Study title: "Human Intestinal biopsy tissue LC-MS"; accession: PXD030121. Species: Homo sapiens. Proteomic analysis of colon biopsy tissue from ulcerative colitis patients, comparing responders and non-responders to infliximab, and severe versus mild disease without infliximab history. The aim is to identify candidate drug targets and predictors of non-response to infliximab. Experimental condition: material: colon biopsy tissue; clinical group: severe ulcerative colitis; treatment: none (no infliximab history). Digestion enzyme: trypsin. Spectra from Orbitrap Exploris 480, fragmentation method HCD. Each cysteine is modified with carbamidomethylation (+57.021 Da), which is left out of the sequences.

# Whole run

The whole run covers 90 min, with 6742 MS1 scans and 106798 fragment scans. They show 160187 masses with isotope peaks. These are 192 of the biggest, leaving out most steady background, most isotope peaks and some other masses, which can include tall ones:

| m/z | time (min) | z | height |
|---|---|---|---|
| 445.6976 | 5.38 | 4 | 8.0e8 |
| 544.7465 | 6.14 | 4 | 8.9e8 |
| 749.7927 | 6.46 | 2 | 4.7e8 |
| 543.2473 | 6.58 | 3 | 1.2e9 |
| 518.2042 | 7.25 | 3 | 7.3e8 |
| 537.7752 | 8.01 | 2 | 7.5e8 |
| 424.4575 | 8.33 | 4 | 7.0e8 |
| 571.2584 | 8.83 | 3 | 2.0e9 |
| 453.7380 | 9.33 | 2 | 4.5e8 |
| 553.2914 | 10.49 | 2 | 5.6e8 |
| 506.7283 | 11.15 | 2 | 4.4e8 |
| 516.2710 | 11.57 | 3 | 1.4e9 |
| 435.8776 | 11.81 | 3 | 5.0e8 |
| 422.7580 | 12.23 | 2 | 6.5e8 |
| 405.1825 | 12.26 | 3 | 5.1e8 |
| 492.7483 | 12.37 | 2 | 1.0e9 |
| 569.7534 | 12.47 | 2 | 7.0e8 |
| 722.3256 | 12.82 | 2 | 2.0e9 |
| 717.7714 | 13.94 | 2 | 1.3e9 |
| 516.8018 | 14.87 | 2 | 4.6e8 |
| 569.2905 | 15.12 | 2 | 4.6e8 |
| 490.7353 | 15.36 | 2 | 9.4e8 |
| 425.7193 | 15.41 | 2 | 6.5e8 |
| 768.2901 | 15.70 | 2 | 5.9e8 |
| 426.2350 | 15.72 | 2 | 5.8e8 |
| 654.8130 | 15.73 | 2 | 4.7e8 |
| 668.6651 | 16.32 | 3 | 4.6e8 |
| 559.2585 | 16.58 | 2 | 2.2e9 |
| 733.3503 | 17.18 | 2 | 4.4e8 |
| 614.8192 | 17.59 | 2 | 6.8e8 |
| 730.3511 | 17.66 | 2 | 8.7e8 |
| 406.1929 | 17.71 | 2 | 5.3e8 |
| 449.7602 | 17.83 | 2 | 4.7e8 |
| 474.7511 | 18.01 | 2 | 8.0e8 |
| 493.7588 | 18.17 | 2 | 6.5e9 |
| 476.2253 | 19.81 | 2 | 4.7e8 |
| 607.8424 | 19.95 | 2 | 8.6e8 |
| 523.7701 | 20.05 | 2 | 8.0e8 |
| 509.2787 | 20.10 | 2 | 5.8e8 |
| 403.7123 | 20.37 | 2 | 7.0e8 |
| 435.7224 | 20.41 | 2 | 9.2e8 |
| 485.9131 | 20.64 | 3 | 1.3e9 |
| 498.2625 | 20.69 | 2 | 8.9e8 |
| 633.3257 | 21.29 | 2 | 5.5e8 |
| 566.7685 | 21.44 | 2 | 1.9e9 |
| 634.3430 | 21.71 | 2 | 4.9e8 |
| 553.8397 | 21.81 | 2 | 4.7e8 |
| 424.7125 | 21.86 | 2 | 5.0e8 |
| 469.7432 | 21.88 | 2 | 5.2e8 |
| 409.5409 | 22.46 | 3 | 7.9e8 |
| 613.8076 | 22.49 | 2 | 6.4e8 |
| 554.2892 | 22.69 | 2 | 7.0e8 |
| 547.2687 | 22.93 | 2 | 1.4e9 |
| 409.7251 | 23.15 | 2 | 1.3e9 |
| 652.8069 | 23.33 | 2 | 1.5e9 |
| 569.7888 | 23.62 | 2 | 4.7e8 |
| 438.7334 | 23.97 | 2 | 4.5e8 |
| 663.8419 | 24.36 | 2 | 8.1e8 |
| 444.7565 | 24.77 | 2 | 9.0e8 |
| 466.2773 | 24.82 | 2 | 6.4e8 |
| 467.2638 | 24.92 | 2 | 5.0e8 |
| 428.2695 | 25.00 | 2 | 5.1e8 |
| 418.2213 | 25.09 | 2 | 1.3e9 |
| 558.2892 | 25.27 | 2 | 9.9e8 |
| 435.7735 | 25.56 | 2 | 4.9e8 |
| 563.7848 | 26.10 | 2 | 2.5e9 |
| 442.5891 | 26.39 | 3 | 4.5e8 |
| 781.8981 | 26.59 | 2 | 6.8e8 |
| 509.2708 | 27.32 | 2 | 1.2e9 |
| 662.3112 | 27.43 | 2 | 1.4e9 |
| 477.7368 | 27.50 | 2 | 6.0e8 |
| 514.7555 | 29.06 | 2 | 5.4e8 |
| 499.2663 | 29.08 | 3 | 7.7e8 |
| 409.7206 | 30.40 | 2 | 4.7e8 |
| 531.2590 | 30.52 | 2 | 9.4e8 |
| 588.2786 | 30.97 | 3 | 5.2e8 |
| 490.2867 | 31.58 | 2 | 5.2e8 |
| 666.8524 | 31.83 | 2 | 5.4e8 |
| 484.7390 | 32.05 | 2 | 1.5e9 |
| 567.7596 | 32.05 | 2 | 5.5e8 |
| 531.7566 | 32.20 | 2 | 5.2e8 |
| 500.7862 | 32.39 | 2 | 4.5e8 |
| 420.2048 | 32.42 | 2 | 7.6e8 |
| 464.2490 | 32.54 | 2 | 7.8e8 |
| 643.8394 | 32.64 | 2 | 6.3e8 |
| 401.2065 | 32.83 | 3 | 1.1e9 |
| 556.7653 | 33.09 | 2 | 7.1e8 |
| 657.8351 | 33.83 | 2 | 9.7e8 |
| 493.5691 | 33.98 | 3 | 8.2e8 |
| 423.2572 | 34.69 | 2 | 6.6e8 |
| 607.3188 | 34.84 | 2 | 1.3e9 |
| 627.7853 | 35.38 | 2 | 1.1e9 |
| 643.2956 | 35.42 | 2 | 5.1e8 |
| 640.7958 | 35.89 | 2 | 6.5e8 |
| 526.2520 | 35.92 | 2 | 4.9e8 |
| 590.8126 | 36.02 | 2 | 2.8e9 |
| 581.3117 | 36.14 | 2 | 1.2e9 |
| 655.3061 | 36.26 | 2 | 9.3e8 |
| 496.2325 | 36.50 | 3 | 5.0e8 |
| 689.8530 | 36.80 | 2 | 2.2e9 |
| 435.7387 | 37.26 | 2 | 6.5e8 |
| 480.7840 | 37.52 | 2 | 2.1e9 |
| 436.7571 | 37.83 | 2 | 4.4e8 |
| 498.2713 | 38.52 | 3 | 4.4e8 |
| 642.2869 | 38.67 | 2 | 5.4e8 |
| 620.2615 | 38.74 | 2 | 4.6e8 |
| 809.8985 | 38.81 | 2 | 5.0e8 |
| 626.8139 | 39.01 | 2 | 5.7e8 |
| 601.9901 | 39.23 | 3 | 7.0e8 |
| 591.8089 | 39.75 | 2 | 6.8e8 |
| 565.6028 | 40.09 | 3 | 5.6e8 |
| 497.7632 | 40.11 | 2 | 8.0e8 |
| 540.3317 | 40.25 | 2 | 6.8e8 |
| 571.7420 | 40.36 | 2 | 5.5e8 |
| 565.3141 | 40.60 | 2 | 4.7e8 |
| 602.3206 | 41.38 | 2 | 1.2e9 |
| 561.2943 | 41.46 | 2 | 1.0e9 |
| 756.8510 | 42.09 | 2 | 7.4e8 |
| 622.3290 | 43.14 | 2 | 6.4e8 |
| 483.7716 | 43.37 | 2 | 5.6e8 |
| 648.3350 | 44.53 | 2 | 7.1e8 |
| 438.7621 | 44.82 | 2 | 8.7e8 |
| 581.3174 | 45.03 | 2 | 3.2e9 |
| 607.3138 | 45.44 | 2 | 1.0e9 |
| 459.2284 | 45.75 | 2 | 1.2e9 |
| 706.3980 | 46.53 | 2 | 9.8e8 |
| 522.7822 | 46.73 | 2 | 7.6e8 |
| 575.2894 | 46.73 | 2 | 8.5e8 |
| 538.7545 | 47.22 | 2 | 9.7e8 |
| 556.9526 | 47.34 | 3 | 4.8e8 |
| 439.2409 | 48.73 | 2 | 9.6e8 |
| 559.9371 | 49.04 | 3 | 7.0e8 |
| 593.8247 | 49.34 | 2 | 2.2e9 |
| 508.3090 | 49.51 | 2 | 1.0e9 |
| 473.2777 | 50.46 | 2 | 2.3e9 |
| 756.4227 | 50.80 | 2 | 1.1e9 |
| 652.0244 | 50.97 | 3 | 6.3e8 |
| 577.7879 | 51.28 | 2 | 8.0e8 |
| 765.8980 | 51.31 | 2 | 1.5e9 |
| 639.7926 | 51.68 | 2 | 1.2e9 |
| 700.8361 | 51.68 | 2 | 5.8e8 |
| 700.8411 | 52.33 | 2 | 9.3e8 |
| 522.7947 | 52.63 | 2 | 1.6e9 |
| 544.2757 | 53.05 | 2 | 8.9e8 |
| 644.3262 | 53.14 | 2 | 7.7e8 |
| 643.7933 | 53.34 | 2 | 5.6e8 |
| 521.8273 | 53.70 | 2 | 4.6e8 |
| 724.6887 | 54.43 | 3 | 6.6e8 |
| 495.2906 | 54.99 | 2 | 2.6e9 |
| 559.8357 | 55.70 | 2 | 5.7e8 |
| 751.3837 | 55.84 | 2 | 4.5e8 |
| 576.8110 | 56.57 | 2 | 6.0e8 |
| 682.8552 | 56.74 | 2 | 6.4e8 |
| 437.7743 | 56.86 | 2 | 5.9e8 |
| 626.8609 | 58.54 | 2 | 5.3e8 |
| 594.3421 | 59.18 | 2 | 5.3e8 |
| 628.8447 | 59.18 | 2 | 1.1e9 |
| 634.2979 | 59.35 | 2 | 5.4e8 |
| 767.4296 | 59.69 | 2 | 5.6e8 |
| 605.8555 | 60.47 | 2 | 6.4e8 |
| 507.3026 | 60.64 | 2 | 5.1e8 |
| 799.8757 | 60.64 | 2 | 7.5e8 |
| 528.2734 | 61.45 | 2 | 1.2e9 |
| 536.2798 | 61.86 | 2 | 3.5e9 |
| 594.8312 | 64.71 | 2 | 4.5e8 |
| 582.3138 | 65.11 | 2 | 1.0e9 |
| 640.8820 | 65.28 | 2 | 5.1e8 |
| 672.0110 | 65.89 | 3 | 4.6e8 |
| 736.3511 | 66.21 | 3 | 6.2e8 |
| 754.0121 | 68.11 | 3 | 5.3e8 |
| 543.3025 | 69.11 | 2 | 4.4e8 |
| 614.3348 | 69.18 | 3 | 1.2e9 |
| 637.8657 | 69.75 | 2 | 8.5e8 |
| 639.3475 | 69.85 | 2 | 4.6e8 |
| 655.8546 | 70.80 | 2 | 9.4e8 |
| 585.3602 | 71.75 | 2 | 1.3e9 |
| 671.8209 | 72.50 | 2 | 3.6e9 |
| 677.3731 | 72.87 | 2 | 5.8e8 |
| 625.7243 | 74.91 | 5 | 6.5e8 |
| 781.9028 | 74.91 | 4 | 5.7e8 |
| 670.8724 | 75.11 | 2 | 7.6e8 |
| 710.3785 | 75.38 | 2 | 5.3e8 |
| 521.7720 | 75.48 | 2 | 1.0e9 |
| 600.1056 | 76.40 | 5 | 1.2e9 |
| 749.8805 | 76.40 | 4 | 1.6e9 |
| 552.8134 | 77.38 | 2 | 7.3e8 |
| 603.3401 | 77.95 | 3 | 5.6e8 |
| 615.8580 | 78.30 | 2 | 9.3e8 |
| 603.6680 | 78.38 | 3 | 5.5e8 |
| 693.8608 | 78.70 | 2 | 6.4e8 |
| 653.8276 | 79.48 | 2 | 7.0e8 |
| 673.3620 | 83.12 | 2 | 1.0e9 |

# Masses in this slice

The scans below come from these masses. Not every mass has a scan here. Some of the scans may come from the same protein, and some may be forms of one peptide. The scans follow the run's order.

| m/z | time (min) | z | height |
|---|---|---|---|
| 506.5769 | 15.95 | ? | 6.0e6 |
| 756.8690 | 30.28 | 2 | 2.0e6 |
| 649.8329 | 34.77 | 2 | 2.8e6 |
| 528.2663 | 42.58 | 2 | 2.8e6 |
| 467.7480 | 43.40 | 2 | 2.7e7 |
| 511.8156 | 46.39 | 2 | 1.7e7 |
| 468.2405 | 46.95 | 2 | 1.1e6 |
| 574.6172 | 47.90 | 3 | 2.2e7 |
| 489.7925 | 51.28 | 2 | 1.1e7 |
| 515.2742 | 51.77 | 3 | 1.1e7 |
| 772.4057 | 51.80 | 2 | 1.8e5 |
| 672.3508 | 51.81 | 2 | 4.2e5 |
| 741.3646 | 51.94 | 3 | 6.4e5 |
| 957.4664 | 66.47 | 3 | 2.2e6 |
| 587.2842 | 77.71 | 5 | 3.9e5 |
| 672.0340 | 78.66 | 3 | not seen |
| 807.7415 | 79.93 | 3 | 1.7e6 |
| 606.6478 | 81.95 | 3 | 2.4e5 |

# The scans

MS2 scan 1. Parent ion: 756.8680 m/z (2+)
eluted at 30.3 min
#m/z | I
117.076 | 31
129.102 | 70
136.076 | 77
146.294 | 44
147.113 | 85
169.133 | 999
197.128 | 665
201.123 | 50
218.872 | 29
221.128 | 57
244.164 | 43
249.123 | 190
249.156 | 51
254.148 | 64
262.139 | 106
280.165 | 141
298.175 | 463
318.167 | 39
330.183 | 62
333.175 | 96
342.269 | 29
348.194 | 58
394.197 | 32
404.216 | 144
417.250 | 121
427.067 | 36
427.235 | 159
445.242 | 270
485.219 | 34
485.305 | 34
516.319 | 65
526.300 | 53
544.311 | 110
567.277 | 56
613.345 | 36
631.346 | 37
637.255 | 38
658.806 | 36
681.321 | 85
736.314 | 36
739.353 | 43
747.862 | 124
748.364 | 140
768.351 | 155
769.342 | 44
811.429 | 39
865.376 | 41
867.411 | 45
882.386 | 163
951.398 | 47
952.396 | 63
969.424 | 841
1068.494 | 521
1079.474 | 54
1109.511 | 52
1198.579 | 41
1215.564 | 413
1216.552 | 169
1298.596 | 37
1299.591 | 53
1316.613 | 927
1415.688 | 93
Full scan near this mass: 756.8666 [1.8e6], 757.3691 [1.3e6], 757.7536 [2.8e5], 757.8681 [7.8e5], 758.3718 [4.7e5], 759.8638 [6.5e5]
What it could be:
* PVTFVSNSNYAADK, firm, 99%
Annotated peaks: 147.113 y1; 262.139 y2; 333.175 y3; 404.216 y4; 567.277 y5; 681.321 y6; 768.351 y7; 882.386 y8; 969.424 y9; 485.219 y9++; 1068.494 y10; 1215.564 y11; 1316.613 y12; 658.806 y12++; 1415.688 y13; 197.128 b2; 298.175 b3; 445.242 b4; 544.311 b5; 631.346 b6; 1109.511 b10; 129.102 y1-H2O; 865.376 y8-NH3; 952.396 y9-NH3; 1298.596 y12-H2O; 1299.591 y12-NH3; 280.165 b3-H2O; 427.235 b4-H2O; 526.300 b5-H2O; 169.133 a2; 417.250 a4; 516.319 a5; 747.862 precursor-H2O++; 748.364 precursor-NH3++; 201.123 internal-VT; 221.128 internal-TF-CO; 249.123 internal-TF; 330.183 internal-VTF-H2O; 348.194 internal-VTF; 136.076 imm. Y

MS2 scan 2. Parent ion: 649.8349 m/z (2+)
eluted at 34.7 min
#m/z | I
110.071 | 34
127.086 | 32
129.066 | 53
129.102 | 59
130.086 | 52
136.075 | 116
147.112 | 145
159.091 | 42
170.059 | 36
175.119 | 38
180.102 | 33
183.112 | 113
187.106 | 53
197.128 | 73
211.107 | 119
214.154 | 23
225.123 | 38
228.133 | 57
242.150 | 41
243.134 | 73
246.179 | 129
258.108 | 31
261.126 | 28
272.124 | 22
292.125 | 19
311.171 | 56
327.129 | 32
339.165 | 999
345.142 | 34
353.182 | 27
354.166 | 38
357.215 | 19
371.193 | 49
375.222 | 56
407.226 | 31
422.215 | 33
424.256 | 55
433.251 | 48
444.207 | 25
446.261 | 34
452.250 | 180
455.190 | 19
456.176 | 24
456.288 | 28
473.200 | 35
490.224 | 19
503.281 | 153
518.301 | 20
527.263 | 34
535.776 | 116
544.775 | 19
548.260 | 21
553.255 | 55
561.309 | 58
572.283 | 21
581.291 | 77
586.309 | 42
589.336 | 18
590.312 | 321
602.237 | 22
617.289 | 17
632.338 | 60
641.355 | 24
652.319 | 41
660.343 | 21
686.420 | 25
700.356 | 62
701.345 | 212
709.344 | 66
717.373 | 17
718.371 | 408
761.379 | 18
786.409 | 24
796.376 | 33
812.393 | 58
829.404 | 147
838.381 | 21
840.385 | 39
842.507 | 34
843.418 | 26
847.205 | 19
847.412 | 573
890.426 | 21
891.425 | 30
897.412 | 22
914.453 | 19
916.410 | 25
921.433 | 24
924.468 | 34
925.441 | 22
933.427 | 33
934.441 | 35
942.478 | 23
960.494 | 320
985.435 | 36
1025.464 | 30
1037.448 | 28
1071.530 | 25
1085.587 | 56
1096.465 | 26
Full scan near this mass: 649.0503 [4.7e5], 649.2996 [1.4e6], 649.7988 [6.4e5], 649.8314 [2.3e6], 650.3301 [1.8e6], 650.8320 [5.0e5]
What it could be:
* PPKEEQSENLK, firm, 99%
Annotated peaks: 147.112 y1; 503.281 y4; 590.312 y5; 718.371 y6; 847.412 y7; 452.250 b4; 581.291 b5; 709.344 b6; 796.376 b7; 129.102 y1-H2O; 130.086 y1-NH3; 357.215 y3-NH3; 700.356 y6-H2O; 701.345 y6-NH3; 829.404 y7-H2O; 424.256 a4; 327.129 internal-EQS-H2O; 345.142 internal-EQS; 444.207 internal-SENL

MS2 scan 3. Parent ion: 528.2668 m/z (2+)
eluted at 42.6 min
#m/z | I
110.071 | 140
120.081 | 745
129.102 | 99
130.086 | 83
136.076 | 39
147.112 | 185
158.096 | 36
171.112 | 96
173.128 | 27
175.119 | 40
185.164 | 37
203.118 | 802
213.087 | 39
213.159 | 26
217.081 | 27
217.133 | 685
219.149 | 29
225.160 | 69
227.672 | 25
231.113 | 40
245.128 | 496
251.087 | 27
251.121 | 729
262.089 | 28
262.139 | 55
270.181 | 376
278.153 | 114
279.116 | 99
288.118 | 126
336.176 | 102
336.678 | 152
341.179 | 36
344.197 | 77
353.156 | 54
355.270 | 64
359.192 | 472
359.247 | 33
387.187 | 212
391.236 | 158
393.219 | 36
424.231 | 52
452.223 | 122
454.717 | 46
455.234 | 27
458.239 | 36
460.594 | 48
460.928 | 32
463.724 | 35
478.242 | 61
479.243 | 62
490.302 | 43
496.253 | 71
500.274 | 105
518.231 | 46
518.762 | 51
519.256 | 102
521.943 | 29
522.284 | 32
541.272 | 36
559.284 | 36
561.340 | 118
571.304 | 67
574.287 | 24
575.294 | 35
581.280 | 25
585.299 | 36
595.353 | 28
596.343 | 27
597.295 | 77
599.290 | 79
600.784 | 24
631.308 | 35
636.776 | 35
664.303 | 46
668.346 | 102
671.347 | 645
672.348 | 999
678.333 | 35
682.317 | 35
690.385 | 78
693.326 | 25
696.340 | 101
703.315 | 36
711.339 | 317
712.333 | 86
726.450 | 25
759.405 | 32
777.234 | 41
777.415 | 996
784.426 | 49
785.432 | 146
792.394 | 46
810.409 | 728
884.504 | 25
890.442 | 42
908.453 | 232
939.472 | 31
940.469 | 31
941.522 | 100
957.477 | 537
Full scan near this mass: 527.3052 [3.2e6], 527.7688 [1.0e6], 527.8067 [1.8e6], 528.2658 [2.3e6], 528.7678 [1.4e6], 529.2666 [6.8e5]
What it could be:
* FMSEAVIMK, firm, 99%
Annotated peaks: 147.112 y1; 278.153 y2; 391.236 y3; 490.302 y4; 561.340 y5; 690.385 y6; 777.415 y7; 908.453 y8; 279.116 b2; 129.102 y1-H2O; 130.086 y1-NH3; 759.405 y7-H2O; 890.442 y8-H2O; 251.121 a2; 519.256 precursor-H2O++; 288.118 internal-SEA; 344.197 internal-VIM; 387.187 internal-SEAV; 120.081 imm. F

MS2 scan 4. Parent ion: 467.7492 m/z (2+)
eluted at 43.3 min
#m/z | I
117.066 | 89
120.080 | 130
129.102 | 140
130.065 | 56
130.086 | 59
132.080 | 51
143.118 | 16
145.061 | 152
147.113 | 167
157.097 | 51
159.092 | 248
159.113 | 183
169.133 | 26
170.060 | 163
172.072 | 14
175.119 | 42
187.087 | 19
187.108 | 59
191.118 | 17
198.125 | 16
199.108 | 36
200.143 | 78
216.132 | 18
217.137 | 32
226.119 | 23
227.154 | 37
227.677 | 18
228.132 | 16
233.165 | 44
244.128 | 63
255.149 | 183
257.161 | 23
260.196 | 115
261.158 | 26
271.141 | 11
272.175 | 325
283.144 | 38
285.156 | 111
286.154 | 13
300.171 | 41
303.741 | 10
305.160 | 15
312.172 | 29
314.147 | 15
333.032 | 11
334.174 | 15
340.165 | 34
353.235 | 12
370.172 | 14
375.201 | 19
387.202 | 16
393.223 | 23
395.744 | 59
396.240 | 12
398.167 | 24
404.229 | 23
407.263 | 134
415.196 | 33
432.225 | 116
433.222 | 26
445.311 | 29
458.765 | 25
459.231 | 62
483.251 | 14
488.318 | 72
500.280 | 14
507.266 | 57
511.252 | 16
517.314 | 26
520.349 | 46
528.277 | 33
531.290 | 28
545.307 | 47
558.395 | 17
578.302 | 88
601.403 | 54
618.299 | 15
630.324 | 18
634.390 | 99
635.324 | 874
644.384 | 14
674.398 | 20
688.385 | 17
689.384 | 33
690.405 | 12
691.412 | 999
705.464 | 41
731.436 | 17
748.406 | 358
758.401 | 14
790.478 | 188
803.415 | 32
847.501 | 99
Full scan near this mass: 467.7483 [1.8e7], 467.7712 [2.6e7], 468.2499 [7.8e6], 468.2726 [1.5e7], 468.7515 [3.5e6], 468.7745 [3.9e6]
What it could be:
* WLGANAFR, firm, 99%
Annotated peaks: 175.119 y1; 393.223 y3; 507.266 y4; 578.302 y5; 635.324 y6; 748.406 y7; 300.171 b2; 305.160 y2-NH3; 618.299 y6-NH3; 272.175 a2; 459.231 precursor-NH3++; 314.147 internal-GANA; 120.080 imm. F; 159.092 imm. W

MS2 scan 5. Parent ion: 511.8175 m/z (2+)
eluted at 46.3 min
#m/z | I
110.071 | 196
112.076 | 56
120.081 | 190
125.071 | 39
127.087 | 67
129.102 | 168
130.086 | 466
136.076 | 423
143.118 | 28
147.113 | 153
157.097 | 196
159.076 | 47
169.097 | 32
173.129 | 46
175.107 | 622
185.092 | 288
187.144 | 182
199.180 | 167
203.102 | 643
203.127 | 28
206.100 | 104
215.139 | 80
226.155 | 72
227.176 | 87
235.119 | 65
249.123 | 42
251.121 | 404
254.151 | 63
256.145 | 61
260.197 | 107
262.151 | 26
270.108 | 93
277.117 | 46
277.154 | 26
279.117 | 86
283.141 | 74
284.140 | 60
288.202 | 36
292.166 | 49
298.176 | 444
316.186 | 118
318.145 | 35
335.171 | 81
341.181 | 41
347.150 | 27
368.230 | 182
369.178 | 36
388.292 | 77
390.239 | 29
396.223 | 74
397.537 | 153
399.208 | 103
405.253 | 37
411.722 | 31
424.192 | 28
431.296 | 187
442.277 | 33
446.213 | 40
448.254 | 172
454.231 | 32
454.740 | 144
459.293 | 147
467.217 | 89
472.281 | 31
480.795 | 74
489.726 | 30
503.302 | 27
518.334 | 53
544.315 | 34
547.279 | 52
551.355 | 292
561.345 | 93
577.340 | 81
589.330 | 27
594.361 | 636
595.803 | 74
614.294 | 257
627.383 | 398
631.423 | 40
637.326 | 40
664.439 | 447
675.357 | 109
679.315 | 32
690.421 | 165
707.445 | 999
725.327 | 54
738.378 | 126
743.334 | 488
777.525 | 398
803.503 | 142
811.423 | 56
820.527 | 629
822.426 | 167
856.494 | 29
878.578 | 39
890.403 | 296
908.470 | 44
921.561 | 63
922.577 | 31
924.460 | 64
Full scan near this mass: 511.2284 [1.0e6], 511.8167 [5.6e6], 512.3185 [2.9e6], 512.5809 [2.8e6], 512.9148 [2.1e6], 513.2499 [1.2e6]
What it could be:
* TTILYK(carb)LK, good, 85%
* something else, speculative, 15%
Annotated peaks: 147.113 y1; 260.197 y2; 431.296 y3; 594.361 y4; 707.445 y5; 820.527 y6; 203.102 b2; 316.186 b3; 129.102 y1-H2O; 130.086 y1-NH3; 577.340 y4-NH3; 690.421 y5-NH3; 803.503 y6-NH3; 185.092 b2-H2O; 298.176 b3-H2O; 175.107 a2; 503.302 precursor-NH3++; 187.144 internal-TI-CO; 199.180 internal-IL-CO; 215.139 internal-TI; 227.176 internal-IL; 277.154 internal-LY; 335.171 internal-YK(carb); 390.239 internal-ILY; 448.254 internal-LYK(carb); 136.076 imm. Y

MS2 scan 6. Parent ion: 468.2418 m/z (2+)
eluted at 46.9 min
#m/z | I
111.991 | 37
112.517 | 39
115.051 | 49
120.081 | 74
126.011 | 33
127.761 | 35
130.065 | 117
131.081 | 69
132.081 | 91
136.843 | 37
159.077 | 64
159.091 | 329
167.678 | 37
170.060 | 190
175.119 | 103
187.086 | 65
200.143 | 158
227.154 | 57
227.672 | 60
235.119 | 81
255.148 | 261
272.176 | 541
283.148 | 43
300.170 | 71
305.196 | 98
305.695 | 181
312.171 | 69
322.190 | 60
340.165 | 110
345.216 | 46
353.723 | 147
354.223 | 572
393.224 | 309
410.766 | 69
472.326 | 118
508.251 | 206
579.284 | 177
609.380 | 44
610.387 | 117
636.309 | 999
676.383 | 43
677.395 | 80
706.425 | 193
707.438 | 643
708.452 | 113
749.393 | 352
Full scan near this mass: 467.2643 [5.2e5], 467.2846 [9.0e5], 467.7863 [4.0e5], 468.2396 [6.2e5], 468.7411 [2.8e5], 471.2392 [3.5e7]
Against scan 4, the neutral mass is about 0.99 Da heavier. Shared peaks include scan 4's b2, y1 and y3. Moved by the same mass: that scan's y4 to 508.251, y5 to 579.284, y6 to 636.309, y7 to 749.393.
What it could be:
* WLGAN(deam)AFR, firm, 99%
Annotated peaks: 175.119 y1; 322.190 y2; 393.224 y3; 508.251 y4; 579.284 y5; 636.309 y6; 749.393 y7; 300.170 b2; 272.176 a2; 120.081 imm. F; 159.091 imm. W

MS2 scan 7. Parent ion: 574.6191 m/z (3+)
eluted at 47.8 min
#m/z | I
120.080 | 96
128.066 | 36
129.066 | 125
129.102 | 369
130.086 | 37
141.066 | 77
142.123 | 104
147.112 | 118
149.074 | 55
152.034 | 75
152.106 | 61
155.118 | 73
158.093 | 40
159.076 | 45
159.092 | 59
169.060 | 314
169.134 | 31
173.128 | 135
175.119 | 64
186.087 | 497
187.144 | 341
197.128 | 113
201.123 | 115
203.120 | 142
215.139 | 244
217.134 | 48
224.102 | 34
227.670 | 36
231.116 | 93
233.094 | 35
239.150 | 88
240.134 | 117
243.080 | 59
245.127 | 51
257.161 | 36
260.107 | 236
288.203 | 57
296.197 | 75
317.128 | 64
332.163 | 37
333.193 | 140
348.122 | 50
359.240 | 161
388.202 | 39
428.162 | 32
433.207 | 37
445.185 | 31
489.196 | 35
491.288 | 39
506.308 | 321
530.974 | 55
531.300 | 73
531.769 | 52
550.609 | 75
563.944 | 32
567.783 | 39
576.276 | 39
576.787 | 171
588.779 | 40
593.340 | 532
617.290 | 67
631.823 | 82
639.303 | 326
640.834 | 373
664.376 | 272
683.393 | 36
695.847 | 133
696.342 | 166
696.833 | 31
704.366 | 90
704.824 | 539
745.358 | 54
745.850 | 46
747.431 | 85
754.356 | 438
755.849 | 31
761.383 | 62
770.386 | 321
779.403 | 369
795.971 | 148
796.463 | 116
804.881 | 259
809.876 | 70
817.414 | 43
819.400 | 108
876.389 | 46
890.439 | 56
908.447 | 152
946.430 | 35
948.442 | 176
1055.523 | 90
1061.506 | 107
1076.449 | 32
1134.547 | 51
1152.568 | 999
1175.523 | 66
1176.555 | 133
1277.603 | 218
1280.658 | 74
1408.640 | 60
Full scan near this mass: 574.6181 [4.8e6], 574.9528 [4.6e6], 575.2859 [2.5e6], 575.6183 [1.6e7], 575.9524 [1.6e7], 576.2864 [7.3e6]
What it could be:
* LTVMTDLEDKNEWK, firm, 99%
Annotated peaks: 147.112 y1; 333.193 y2; 576.276 y4; 704.366 y5; 819.400 y6; 948.442 y7; 1176.555 y9; 588.779 y9++; 1277.603 y10; 639.303 y10++; 1408.640 y11; 704.824 y11++; 754.356 y12++; 804.881 y13++; 215.139 b2; 129.102 y1-H2O; 130.086 y1-NH3; 745.358 y12-H2O++; 745.850 y12-NH3++; 197.128 b2-H2O; 296.197 b3-H2O; 187.144 a2; 332.163 internal-TVM; 348.122 internal-MTD; 159.092 imm. W

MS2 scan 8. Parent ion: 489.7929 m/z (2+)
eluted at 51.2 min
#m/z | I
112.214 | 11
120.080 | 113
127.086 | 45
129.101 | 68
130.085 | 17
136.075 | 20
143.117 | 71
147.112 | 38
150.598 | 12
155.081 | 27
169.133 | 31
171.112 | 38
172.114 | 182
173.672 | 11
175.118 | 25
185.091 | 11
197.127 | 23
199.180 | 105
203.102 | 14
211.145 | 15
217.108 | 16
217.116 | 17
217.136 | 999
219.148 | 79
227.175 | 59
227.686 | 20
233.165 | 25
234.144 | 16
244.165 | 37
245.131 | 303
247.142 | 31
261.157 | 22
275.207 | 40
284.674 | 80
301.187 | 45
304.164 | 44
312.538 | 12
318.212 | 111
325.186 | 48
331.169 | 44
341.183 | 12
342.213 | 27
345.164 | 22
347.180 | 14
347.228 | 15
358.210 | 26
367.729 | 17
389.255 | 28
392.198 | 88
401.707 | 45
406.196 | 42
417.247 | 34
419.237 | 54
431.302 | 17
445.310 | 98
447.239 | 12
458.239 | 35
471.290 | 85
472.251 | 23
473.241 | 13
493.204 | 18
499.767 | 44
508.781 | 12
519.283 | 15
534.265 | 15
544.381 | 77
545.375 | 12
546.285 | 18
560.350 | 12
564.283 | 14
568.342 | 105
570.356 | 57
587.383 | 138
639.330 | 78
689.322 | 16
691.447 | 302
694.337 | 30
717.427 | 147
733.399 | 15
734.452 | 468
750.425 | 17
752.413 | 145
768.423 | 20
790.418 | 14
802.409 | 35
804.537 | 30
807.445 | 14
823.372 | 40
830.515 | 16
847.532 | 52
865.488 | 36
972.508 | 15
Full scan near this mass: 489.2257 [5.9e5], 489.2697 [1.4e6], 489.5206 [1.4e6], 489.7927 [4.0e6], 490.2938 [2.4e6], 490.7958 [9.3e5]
What it could be: no peptide assigned

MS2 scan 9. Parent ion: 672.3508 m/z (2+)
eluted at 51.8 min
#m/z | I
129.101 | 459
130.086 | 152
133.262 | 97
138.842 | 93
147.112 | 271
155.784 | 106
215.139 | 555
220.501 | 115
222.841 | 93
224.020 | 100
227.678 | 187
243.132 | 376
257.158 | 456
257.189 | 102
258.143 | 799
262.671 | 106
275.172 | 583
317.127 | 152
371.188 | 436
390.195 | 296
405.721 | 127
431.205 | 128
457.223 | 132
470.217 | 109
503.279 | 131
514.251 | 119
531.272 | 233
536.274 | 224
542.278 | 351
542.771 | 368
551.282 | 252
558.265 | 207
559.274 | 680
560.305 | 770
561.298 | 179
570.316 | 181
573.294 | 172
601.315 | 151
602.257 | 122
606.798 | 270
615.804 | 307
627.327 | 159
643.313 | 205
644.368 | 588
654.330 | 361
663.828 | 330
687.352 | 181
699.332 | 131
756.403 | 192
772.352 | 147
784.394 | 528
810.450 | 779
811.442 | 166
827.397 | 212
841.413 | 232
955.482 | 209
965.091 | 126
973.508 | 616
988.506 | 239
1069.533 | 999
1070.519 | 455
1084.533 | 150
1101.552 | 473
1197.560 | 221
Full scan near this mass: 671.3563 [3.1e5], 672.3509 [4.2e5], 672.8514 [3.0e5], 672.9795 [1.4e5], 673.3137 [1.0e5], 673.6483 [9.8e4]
What it could be:
* LEQYHLGLDQK, firm, 99%
Annotated peaks: 147.112 y1; 275.172 y2; 390.195 y3; 503.279 y4; 560.305 y5; 810.450 y7; 405.721 y7++; 973.508 y8; 1101.552 y9; 551.282 y9++; 615.804 y10++; 243.132 b2; 371.188 b3; 784.394 b6; 841.413 b7; 1069.533 b9; 1197.560 b10; 129.101 y1-H2O; 130.086 y1-NH3; 257.158 y2-H2O; 258.143 y2-NH3; 955.482 y8-H2O; 1084.533 y9-NH3; 542.278 y9-H2O++; 542.771 y9-NH3++; 606.798 y10-H2O++; 215.139 a2; 756.403 a6; 663.828 precursor-NH3++

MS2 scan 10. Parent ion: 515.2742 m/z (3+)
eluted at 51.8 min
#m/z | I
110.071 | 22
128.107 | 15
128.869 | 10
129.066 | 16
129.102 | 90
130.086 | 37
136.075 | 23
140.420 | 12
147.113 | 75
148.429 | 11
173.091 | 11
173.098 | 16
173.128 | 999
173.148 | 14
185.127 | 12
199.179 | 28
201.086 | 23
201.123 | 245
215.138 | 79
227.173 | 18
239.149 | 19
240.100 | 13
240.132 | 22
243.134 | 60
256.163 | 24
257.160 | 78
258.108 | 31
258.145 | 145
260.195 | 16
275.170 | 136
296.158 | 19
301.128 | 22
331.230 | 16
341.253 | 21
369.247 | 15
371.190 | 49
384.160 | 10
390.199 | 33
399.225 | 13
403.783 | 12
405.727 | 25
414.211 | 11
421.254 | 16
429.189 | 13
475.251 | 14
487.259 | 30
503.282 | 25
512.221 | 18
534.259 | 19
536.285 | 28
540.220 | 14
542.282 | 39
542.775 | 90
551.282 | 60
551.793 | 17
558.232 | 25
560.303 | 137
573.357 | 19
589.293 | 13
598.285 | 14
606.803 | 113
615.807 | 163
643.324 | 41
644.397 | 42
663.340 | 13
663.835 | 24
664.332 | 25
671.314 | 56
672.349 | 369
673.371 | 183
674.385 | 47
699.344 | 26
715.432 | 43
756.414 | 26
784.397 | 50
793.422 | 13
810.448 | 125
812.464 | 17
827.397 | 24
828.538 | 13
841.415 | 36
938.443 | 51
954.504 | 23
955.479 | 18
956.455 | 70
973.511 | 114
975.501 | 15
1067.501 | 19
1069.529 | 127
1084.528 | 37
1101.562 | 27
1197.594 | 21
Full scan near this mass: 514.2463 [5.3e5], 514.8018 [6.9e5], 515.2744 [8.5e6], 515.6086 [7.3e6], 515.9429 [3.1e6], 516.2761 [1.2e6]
Relative to scan 9, the neutral mass is about 200.11 Da heavier. Shared peaks include scan 9's y4, y5, y7, y7++, y8, y9, y9++ and y10++.
What it could be:
* SLLEQYHLGLDQK, firm, 99%
Annotated peaks: 147.113 y1; 275.170 y2; 390.199 y3; 503.282 y4; 560.303 y5; 810.448 y7; 405.727 y7++; 973.511 y8; 487.259 y8++; 1101.562 y9; 551.282 y9++; 615.807 y10++; 672.349 y11++; 201.123 b2; 129.102 y1-H2O; 130.086 y1-NH3; 257.160 y2-H2O; 258.145 y2-NH3; 793.422 y7-NH3; 1084.528 y9-NH3; 542.282 y9-H2O++; 542.775 y9-NH3++; 606.803 y10-H2O++; 663.340 y11-H2O++; 663.835 y11-NH3++; 173.128 a2; 199.179 internal-LL-CO; 215.138 internal-LE-CO; 227.173 internal-LL; 243.134 internal-LE; 258.108 internal-EQ; 301.128 internal-YH; 371.190 internal-LEQ; 399.225 internal-LGLD; 414.211 internal-YHL; 421.254 internal-HLGL; 429.189 internal-QYH; 534.259 internal-LEQY; 558.232 internal-EQYH; 110.071 imm. H; 136.075 imm. Y; 664.332 y11-NH3++ isotope

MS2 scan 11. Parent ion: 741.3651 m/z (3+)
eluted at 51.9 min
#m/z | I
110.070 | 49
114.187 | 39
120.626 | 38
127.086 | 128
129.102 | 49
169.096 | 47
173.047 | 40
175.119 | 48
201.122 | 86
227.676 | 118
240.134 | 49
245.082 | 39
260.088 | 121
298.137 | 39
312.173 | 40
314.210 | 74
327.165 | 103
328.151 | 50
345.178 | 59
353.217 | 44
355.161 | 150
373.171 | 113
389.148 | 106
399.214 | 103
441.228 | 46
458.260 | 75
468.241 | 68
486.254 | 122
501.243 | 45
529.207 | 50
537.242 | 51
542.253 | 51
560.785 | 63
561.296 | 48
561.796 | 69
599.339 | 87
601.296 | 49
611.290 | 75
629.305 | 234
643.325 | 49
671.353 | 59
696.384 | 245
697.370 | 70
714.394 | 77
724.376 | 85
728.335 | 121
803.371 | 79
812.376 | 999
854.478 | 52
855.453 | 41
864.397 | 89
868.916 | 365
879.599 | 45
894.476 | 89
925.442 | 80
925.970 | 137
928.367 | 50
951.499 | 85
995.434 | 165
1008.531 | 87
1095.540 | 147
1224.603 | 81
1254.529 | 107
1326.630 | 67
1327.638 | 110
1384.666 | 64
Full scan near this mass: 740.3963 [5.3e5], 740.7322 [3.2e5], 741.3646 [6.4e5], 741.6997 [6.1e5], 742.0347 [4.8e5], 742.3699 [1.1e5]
What it could be:
* GDSLLLPAACESGGPTPSLSHR, firm, 99%
Annotated peaks: 175.119 y1; 312.173 y2; 399.214 y3; 894.476 y8; 951.499 y9; 1008.531 y10; 1095.540 y11; 1224.603 y12; 728.335 y14++; 812.376 y16++; 868.916 y17++; 260.088 b3; 373.171 b4; 486.254 b5; 599.339 b6; 696.384 b7; 803.371 y16-H2O++; 355.161 b4-H2O; 468.241 b5-H2O; 345.178 a4; 458.260 a5; 169.096 internal-PA; 201.122 internal-SL; 240.134 internal-PAA; 353.217 internal-LPAA; 529.207 internal-PAACE; 110.070 imm. H

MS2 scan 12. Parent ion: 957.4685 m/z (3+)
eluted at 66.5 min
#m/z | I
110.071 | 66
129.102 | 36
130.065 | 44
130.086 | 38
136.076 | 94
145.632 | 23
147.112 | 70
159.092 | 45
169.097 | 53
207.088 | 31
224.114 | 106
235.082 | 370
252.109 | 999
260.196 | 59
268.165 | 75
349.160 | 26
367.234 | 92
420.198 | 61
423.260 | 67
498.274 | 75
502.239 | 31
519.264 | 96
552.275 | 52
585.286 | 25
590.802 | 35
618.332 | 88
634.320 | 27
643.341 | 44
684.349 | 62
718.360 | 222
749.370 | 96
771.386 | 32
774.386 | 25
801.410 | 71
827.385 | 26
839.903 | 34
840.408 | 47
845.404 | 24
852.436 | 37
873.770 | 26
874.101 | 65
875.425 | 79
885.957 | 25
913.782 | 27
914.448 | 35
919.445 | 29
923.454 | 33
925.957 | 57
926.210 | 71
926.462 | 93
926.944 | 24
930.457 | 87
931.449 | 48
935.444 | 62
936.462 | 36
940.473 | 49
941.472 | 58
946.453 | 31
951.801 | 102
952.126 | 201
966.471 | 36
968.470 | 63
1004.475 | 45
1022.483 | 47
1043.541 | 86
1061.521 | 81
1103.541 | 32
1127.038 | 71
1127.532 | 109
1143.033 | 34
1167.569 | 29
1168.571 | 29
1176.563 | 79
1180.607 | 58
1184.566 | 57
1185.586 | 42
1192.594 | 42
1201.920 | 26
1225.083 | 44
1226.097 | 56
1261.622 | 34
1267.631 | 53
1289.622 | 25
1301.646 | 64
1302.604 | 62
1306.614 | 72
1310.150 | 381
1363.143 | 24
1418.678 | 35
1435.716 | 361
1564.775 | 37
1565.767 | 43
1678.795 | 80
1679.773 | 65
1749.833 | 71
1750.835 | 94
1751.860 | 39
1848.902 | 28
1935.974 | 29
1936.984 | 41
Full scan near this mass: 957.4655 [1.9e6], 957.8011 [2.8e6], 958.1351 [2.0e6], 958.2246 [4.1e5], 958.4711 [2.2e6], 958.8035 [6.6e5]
What it could be:
* NHPAVVMWSVANEPASHLESAGYYLK, firm, 99%
Annotated peaks: 147.112 y1; 260.196 y2; 423.260 y3; 643.341 y5; 801.410 y7; 930.457 y8; 1043.541 y9; 1180.607 y10; 590.802 y10++; 1267.631 y11; 634.320 y11++; 1435.716 y13; 718.360 y13++; 1564.775 y14; 1678.795 y15; 839.903 y15++; 1749.833 y16; 875.425 y16++; 1848.902 y17; 968.470 y18++; 1061.521 y19++; 1127.038 y20++; 1176.563 y21++; 1226.097 y22++; 1261.622 y23++; 1310.150 y24++; 873.770 y24+++; 252.109 b2; 349.160 b3; 420.198 b4; 519.264 b5; 618.332 b6; 749.370 b7; 935.444 b8; 1022.483 b9; 1192.594 b11; 1306.614 b12; 1143.033 b22++; 129.102 y1-H2O; 130.086 y1-NH3; 1167.569 y21-H2O++; 1301.646 y24-NH3++; 235.082 b2-NH3; 502.239 b5-NH3; 1004.475 b9-H2O; 1103.541 b10-H2O; 552.275 b10-H2O++; 1289.622 b12-NH3; 224.114 a2; 951.801 precursor-NH3+++; 169.097 internal-PA; 268.165 internal-PAV; 367.234 internal-PAVV; 498.274 internal-PAVVM; 684.349 internal-PAVVMW; 110.071 imm. H; 136.076 imm. Y; 159.092 imm. W; 840.408 y15++ isotope; 874.101 y24+++ isotope; 1127.532 y20++ isotope; 1565.767 y14 isotope; 1750.835 y16 isotope

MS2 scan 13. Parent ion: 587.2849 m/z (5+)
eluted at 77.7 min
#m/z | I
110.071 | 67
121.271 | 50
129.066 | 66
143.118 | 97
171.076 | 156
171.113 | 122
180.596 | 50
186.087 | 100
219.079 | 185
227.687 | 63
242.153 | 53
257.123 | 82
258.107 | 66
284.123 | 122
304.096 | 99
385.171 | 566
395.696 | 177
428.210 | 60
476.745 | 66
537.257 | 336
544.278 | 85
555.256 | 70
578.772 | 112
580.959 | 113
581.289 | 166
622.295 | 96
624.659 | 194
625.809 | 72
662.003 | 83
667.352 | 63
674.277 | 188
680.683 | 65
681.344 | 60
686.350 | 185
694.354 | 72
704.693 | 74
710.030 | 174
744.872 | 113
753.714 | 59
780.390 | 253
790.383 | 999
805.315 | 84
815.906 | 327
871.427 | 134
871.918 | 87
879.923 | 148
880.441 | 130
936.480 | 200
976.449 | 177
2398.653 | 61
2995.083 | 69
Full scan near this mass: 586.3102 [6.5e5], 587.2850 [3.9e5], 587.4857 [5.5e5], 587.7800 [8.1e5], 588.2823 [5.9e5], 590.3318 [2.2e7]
What it could be:
* DMGLQEMAGQLQAATHQGLHFIDQHR, good, 90%
Annotated peaks: 555.256 y4; 476.745 y7++; 694.354 y11++; 744.872 y12++; 780.390 y13++; 815.906 y14++; 544.278 y14+++; 936.480 y16++; 624.659 y16+++; 667.352 y17+++; 686.350 y18+++; 710.030 y19+++; 753.714 y20+++; 304.096 b3; 674.277 b6; 805.315 b7; 537.257 y4-H2O; 871.427 y15-NH3++; 219.079 a2; 129.066 internal-AG; 143.118 internal-GL-CO; 171.113 internal-GL; 186.087 internal-GQ; 257.123 internal-AGQ; 258.107 internal-QE; 428.210 internal-GLQE; 110.071 imm. H

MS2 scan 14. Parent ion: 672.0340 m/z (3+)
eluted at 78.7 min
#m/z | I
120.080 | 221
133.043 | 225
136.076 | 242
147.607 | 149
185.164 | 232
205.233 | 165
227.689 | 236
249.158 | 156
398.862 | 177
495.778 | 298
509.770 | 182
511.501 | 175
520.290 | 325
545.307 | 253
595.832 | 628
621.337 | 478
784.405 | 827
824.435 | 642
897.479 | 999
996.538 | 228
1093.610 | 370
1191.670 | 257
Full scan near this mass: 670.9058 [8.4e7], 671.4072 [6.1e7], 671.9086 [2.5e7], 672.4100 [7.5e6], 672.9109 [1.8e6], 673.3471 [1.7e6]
What it could be:
* LPKPDLCPPVLYTLMTR, good, 90%
Annotated peaks: 520.290 y4; 621.337 y5; 784.405 y6; 897.479 y7; 996.538 y8; 1093.610 y9; 595.832 y10++; 824.435 b7; 509.770 b9++; 133.043 imm. C(cam); 136.076 imm. Y

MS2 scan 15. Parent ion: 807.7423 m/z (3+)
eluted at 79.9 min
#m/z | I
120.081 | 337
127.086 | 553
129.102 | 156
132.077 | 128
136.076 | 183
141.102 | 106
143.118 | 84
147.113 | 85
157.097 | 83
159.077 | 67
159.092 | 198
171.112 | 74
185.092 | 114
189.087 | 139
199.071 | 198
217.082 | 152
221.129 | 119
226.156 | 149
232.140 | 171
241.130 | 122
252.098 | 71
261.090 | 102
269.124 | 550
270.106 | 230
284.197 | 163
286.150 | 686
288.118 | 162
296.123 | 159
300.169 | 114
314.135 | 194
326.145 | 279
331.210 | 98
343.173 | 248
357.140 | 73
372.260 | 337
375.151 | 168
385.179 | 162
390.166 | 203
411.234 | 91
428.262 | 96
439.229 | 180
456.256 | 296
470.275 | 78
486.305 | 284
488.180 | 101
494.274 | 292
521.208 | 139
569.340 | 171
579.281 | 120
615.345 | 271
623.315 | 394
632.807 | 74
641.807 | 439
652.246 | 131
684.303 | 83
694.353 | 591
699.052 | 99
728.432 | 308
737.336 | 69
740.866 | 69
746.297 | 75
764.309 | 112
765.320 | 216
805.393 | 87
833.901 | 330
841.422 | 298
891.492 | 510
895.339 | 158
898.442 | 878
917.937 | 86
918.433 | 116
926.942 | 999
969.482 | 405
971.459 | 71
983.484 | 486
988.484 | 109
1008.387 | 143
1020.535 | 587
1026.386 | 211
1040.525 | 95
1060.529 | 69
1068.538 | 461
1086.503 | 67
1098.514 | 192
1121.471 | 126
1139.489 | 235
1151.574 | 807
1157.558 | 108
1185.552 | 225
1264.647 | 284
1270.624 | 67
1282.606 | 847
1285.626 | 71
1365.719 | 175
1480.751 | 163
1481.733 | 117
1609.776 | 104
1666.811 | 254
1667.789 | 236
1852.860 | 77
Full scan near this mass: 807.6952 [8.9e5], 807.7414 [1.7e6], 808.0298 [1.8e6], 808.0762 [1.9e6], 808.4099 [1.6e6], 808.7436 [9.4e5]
What it could be:
* NK(carb)GIIWGEDTLMEYLENPKK, good, 90%
Annotated peaks: 147.113 y1; 372.260 y3; 486.305 y4; 615.345 y5; 728.432 y6; 891.492 y7; 1020.535 y8; 1151.574 y9; 1365.719 y11; 740.866 y12++; 1609.776 y13; 805.393 y13++; 1666.811 y14; 833.901 y14++; 926.942 y15++; 983.484 y16++; 1068.538 y18++; 286.150 b2; 343.173 b3; 456.256 b4; 569.340 b5; 1157.558 b10; 579.281 b10++; 129.102 y1-H2O; 917.937 y15-H2O++; 918.433 y15-NH3++; 269.124 b2-NH3; 326.145 b3-NH3; 439.229 b4-NH3; 428.262 a4; 143.118 internal-GI-CO; 171.112 internal-GI; 189.087 internal-DT-CO; 199.071 internal-DT-H2O; 217.082 internal-DT; 226.156 internal-PK; 261.090 internal-ME; 284.197 internal-GII; 300.169 internal-IW; 470.275 internal-GIIW; 488.180 internal-WGED; 136.076 imm. Y; 159.092 imm. W

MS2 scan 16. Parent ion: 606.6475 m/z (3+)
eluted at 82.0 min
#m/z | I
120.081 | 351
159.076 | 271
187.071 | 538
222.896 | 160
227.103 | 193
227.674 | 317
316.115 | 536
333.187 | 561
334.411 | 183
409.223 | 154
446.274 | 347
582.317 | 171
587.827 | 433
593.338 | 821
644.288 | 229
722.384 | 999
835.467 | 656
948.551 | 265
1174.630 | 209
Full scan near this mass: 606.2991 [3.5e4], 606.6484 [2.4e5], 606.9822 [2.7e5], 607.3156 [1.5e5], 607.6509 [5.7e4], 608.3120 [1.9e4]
What it could be:
* DAELAGSPELLEFLGTR, firm, 99%
Annotated peaks: 333.187 y3; 446.274 y4; 593.338 y5; 722.384 y6; 835.467 y7; 948.551 y8; 587.827 y10++; 187.071 b2; 316.115 b3; 644.288 b7; 159.076 a2; 227.103 internal-PE; 582.317 internal-PELLE; 120.081 imm. F

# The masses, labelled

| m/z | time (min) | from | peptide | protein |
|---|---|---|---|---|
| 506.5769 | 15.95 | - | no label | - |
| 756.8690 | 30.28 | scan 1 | PVTFVSNSNYAADK | GUSB |
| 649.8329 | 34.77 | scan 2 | PPKEEQSENLK | ODR4 |
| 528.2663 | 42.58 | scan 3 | FMSEAVIMK | PTK2B |
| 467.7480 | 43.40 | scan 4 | WLGANAFR | GUSB |
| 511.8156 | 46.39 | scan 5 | TTILYK(carb)LK | ARF1 (or a close relative) |
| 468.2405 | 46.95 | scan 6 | WLGAN(deam)AFR | GUSB |
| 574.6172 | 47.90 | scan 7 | LTVMTDLEDKNEWK | LMAN2 |
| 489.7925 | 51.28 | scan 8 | no label | - |
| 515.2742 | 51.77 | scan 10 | SLLEQYHLGLDQK | GUSB |
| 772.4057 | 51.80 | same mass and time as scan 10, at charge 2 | SLLEQYHLGLDQK | GUSB |
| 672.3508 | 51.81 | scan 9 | LEQYHLGLDQK | GUSB |
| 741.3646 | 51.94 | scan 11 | GDSLLLPAACESGGPTPSLSHR | HS1BP3 |
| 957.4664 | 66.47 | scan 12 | NHPAVVMWSVANEPASHLESAGYYLK | GUSB |
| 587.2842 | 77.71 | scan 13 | DMGLQEMAGQLQAATHQGLHFIDQHR | a variant or close relative of PYCARD |
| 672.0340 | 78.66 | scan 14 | LPKPDLCPPVLYTLMTR | PTK2B |
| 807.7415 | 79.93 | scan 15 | NK(carb)GIIWGEDTLMEYLENPKK | CYCS |
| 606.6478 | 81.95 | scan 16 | DAELAGSPELLEFLGTR | HS1BP3 |

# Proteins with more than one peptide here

- Scans 1, 4, 6, 9, 10 and 12: 5 peptides of Beta-glucuronidase (GUSB, P08236). These scans cover residues 375-382, 439-464, 478-491 and 564-576 of its 651 residues.
- Scans 3 and 14: 2 peptides of Protein-tyrosine kinase 2-beta (PTK2B, Q14289). These scans cover residues 471-479 and 644-660 of its 1009 residues.
- Scans 11 and 16: 2 peptides of HCLS1-binding protein 3 (HS1BP3, Q53T59). These scans cover residues 122-138 and 278-299 of its 392 residues.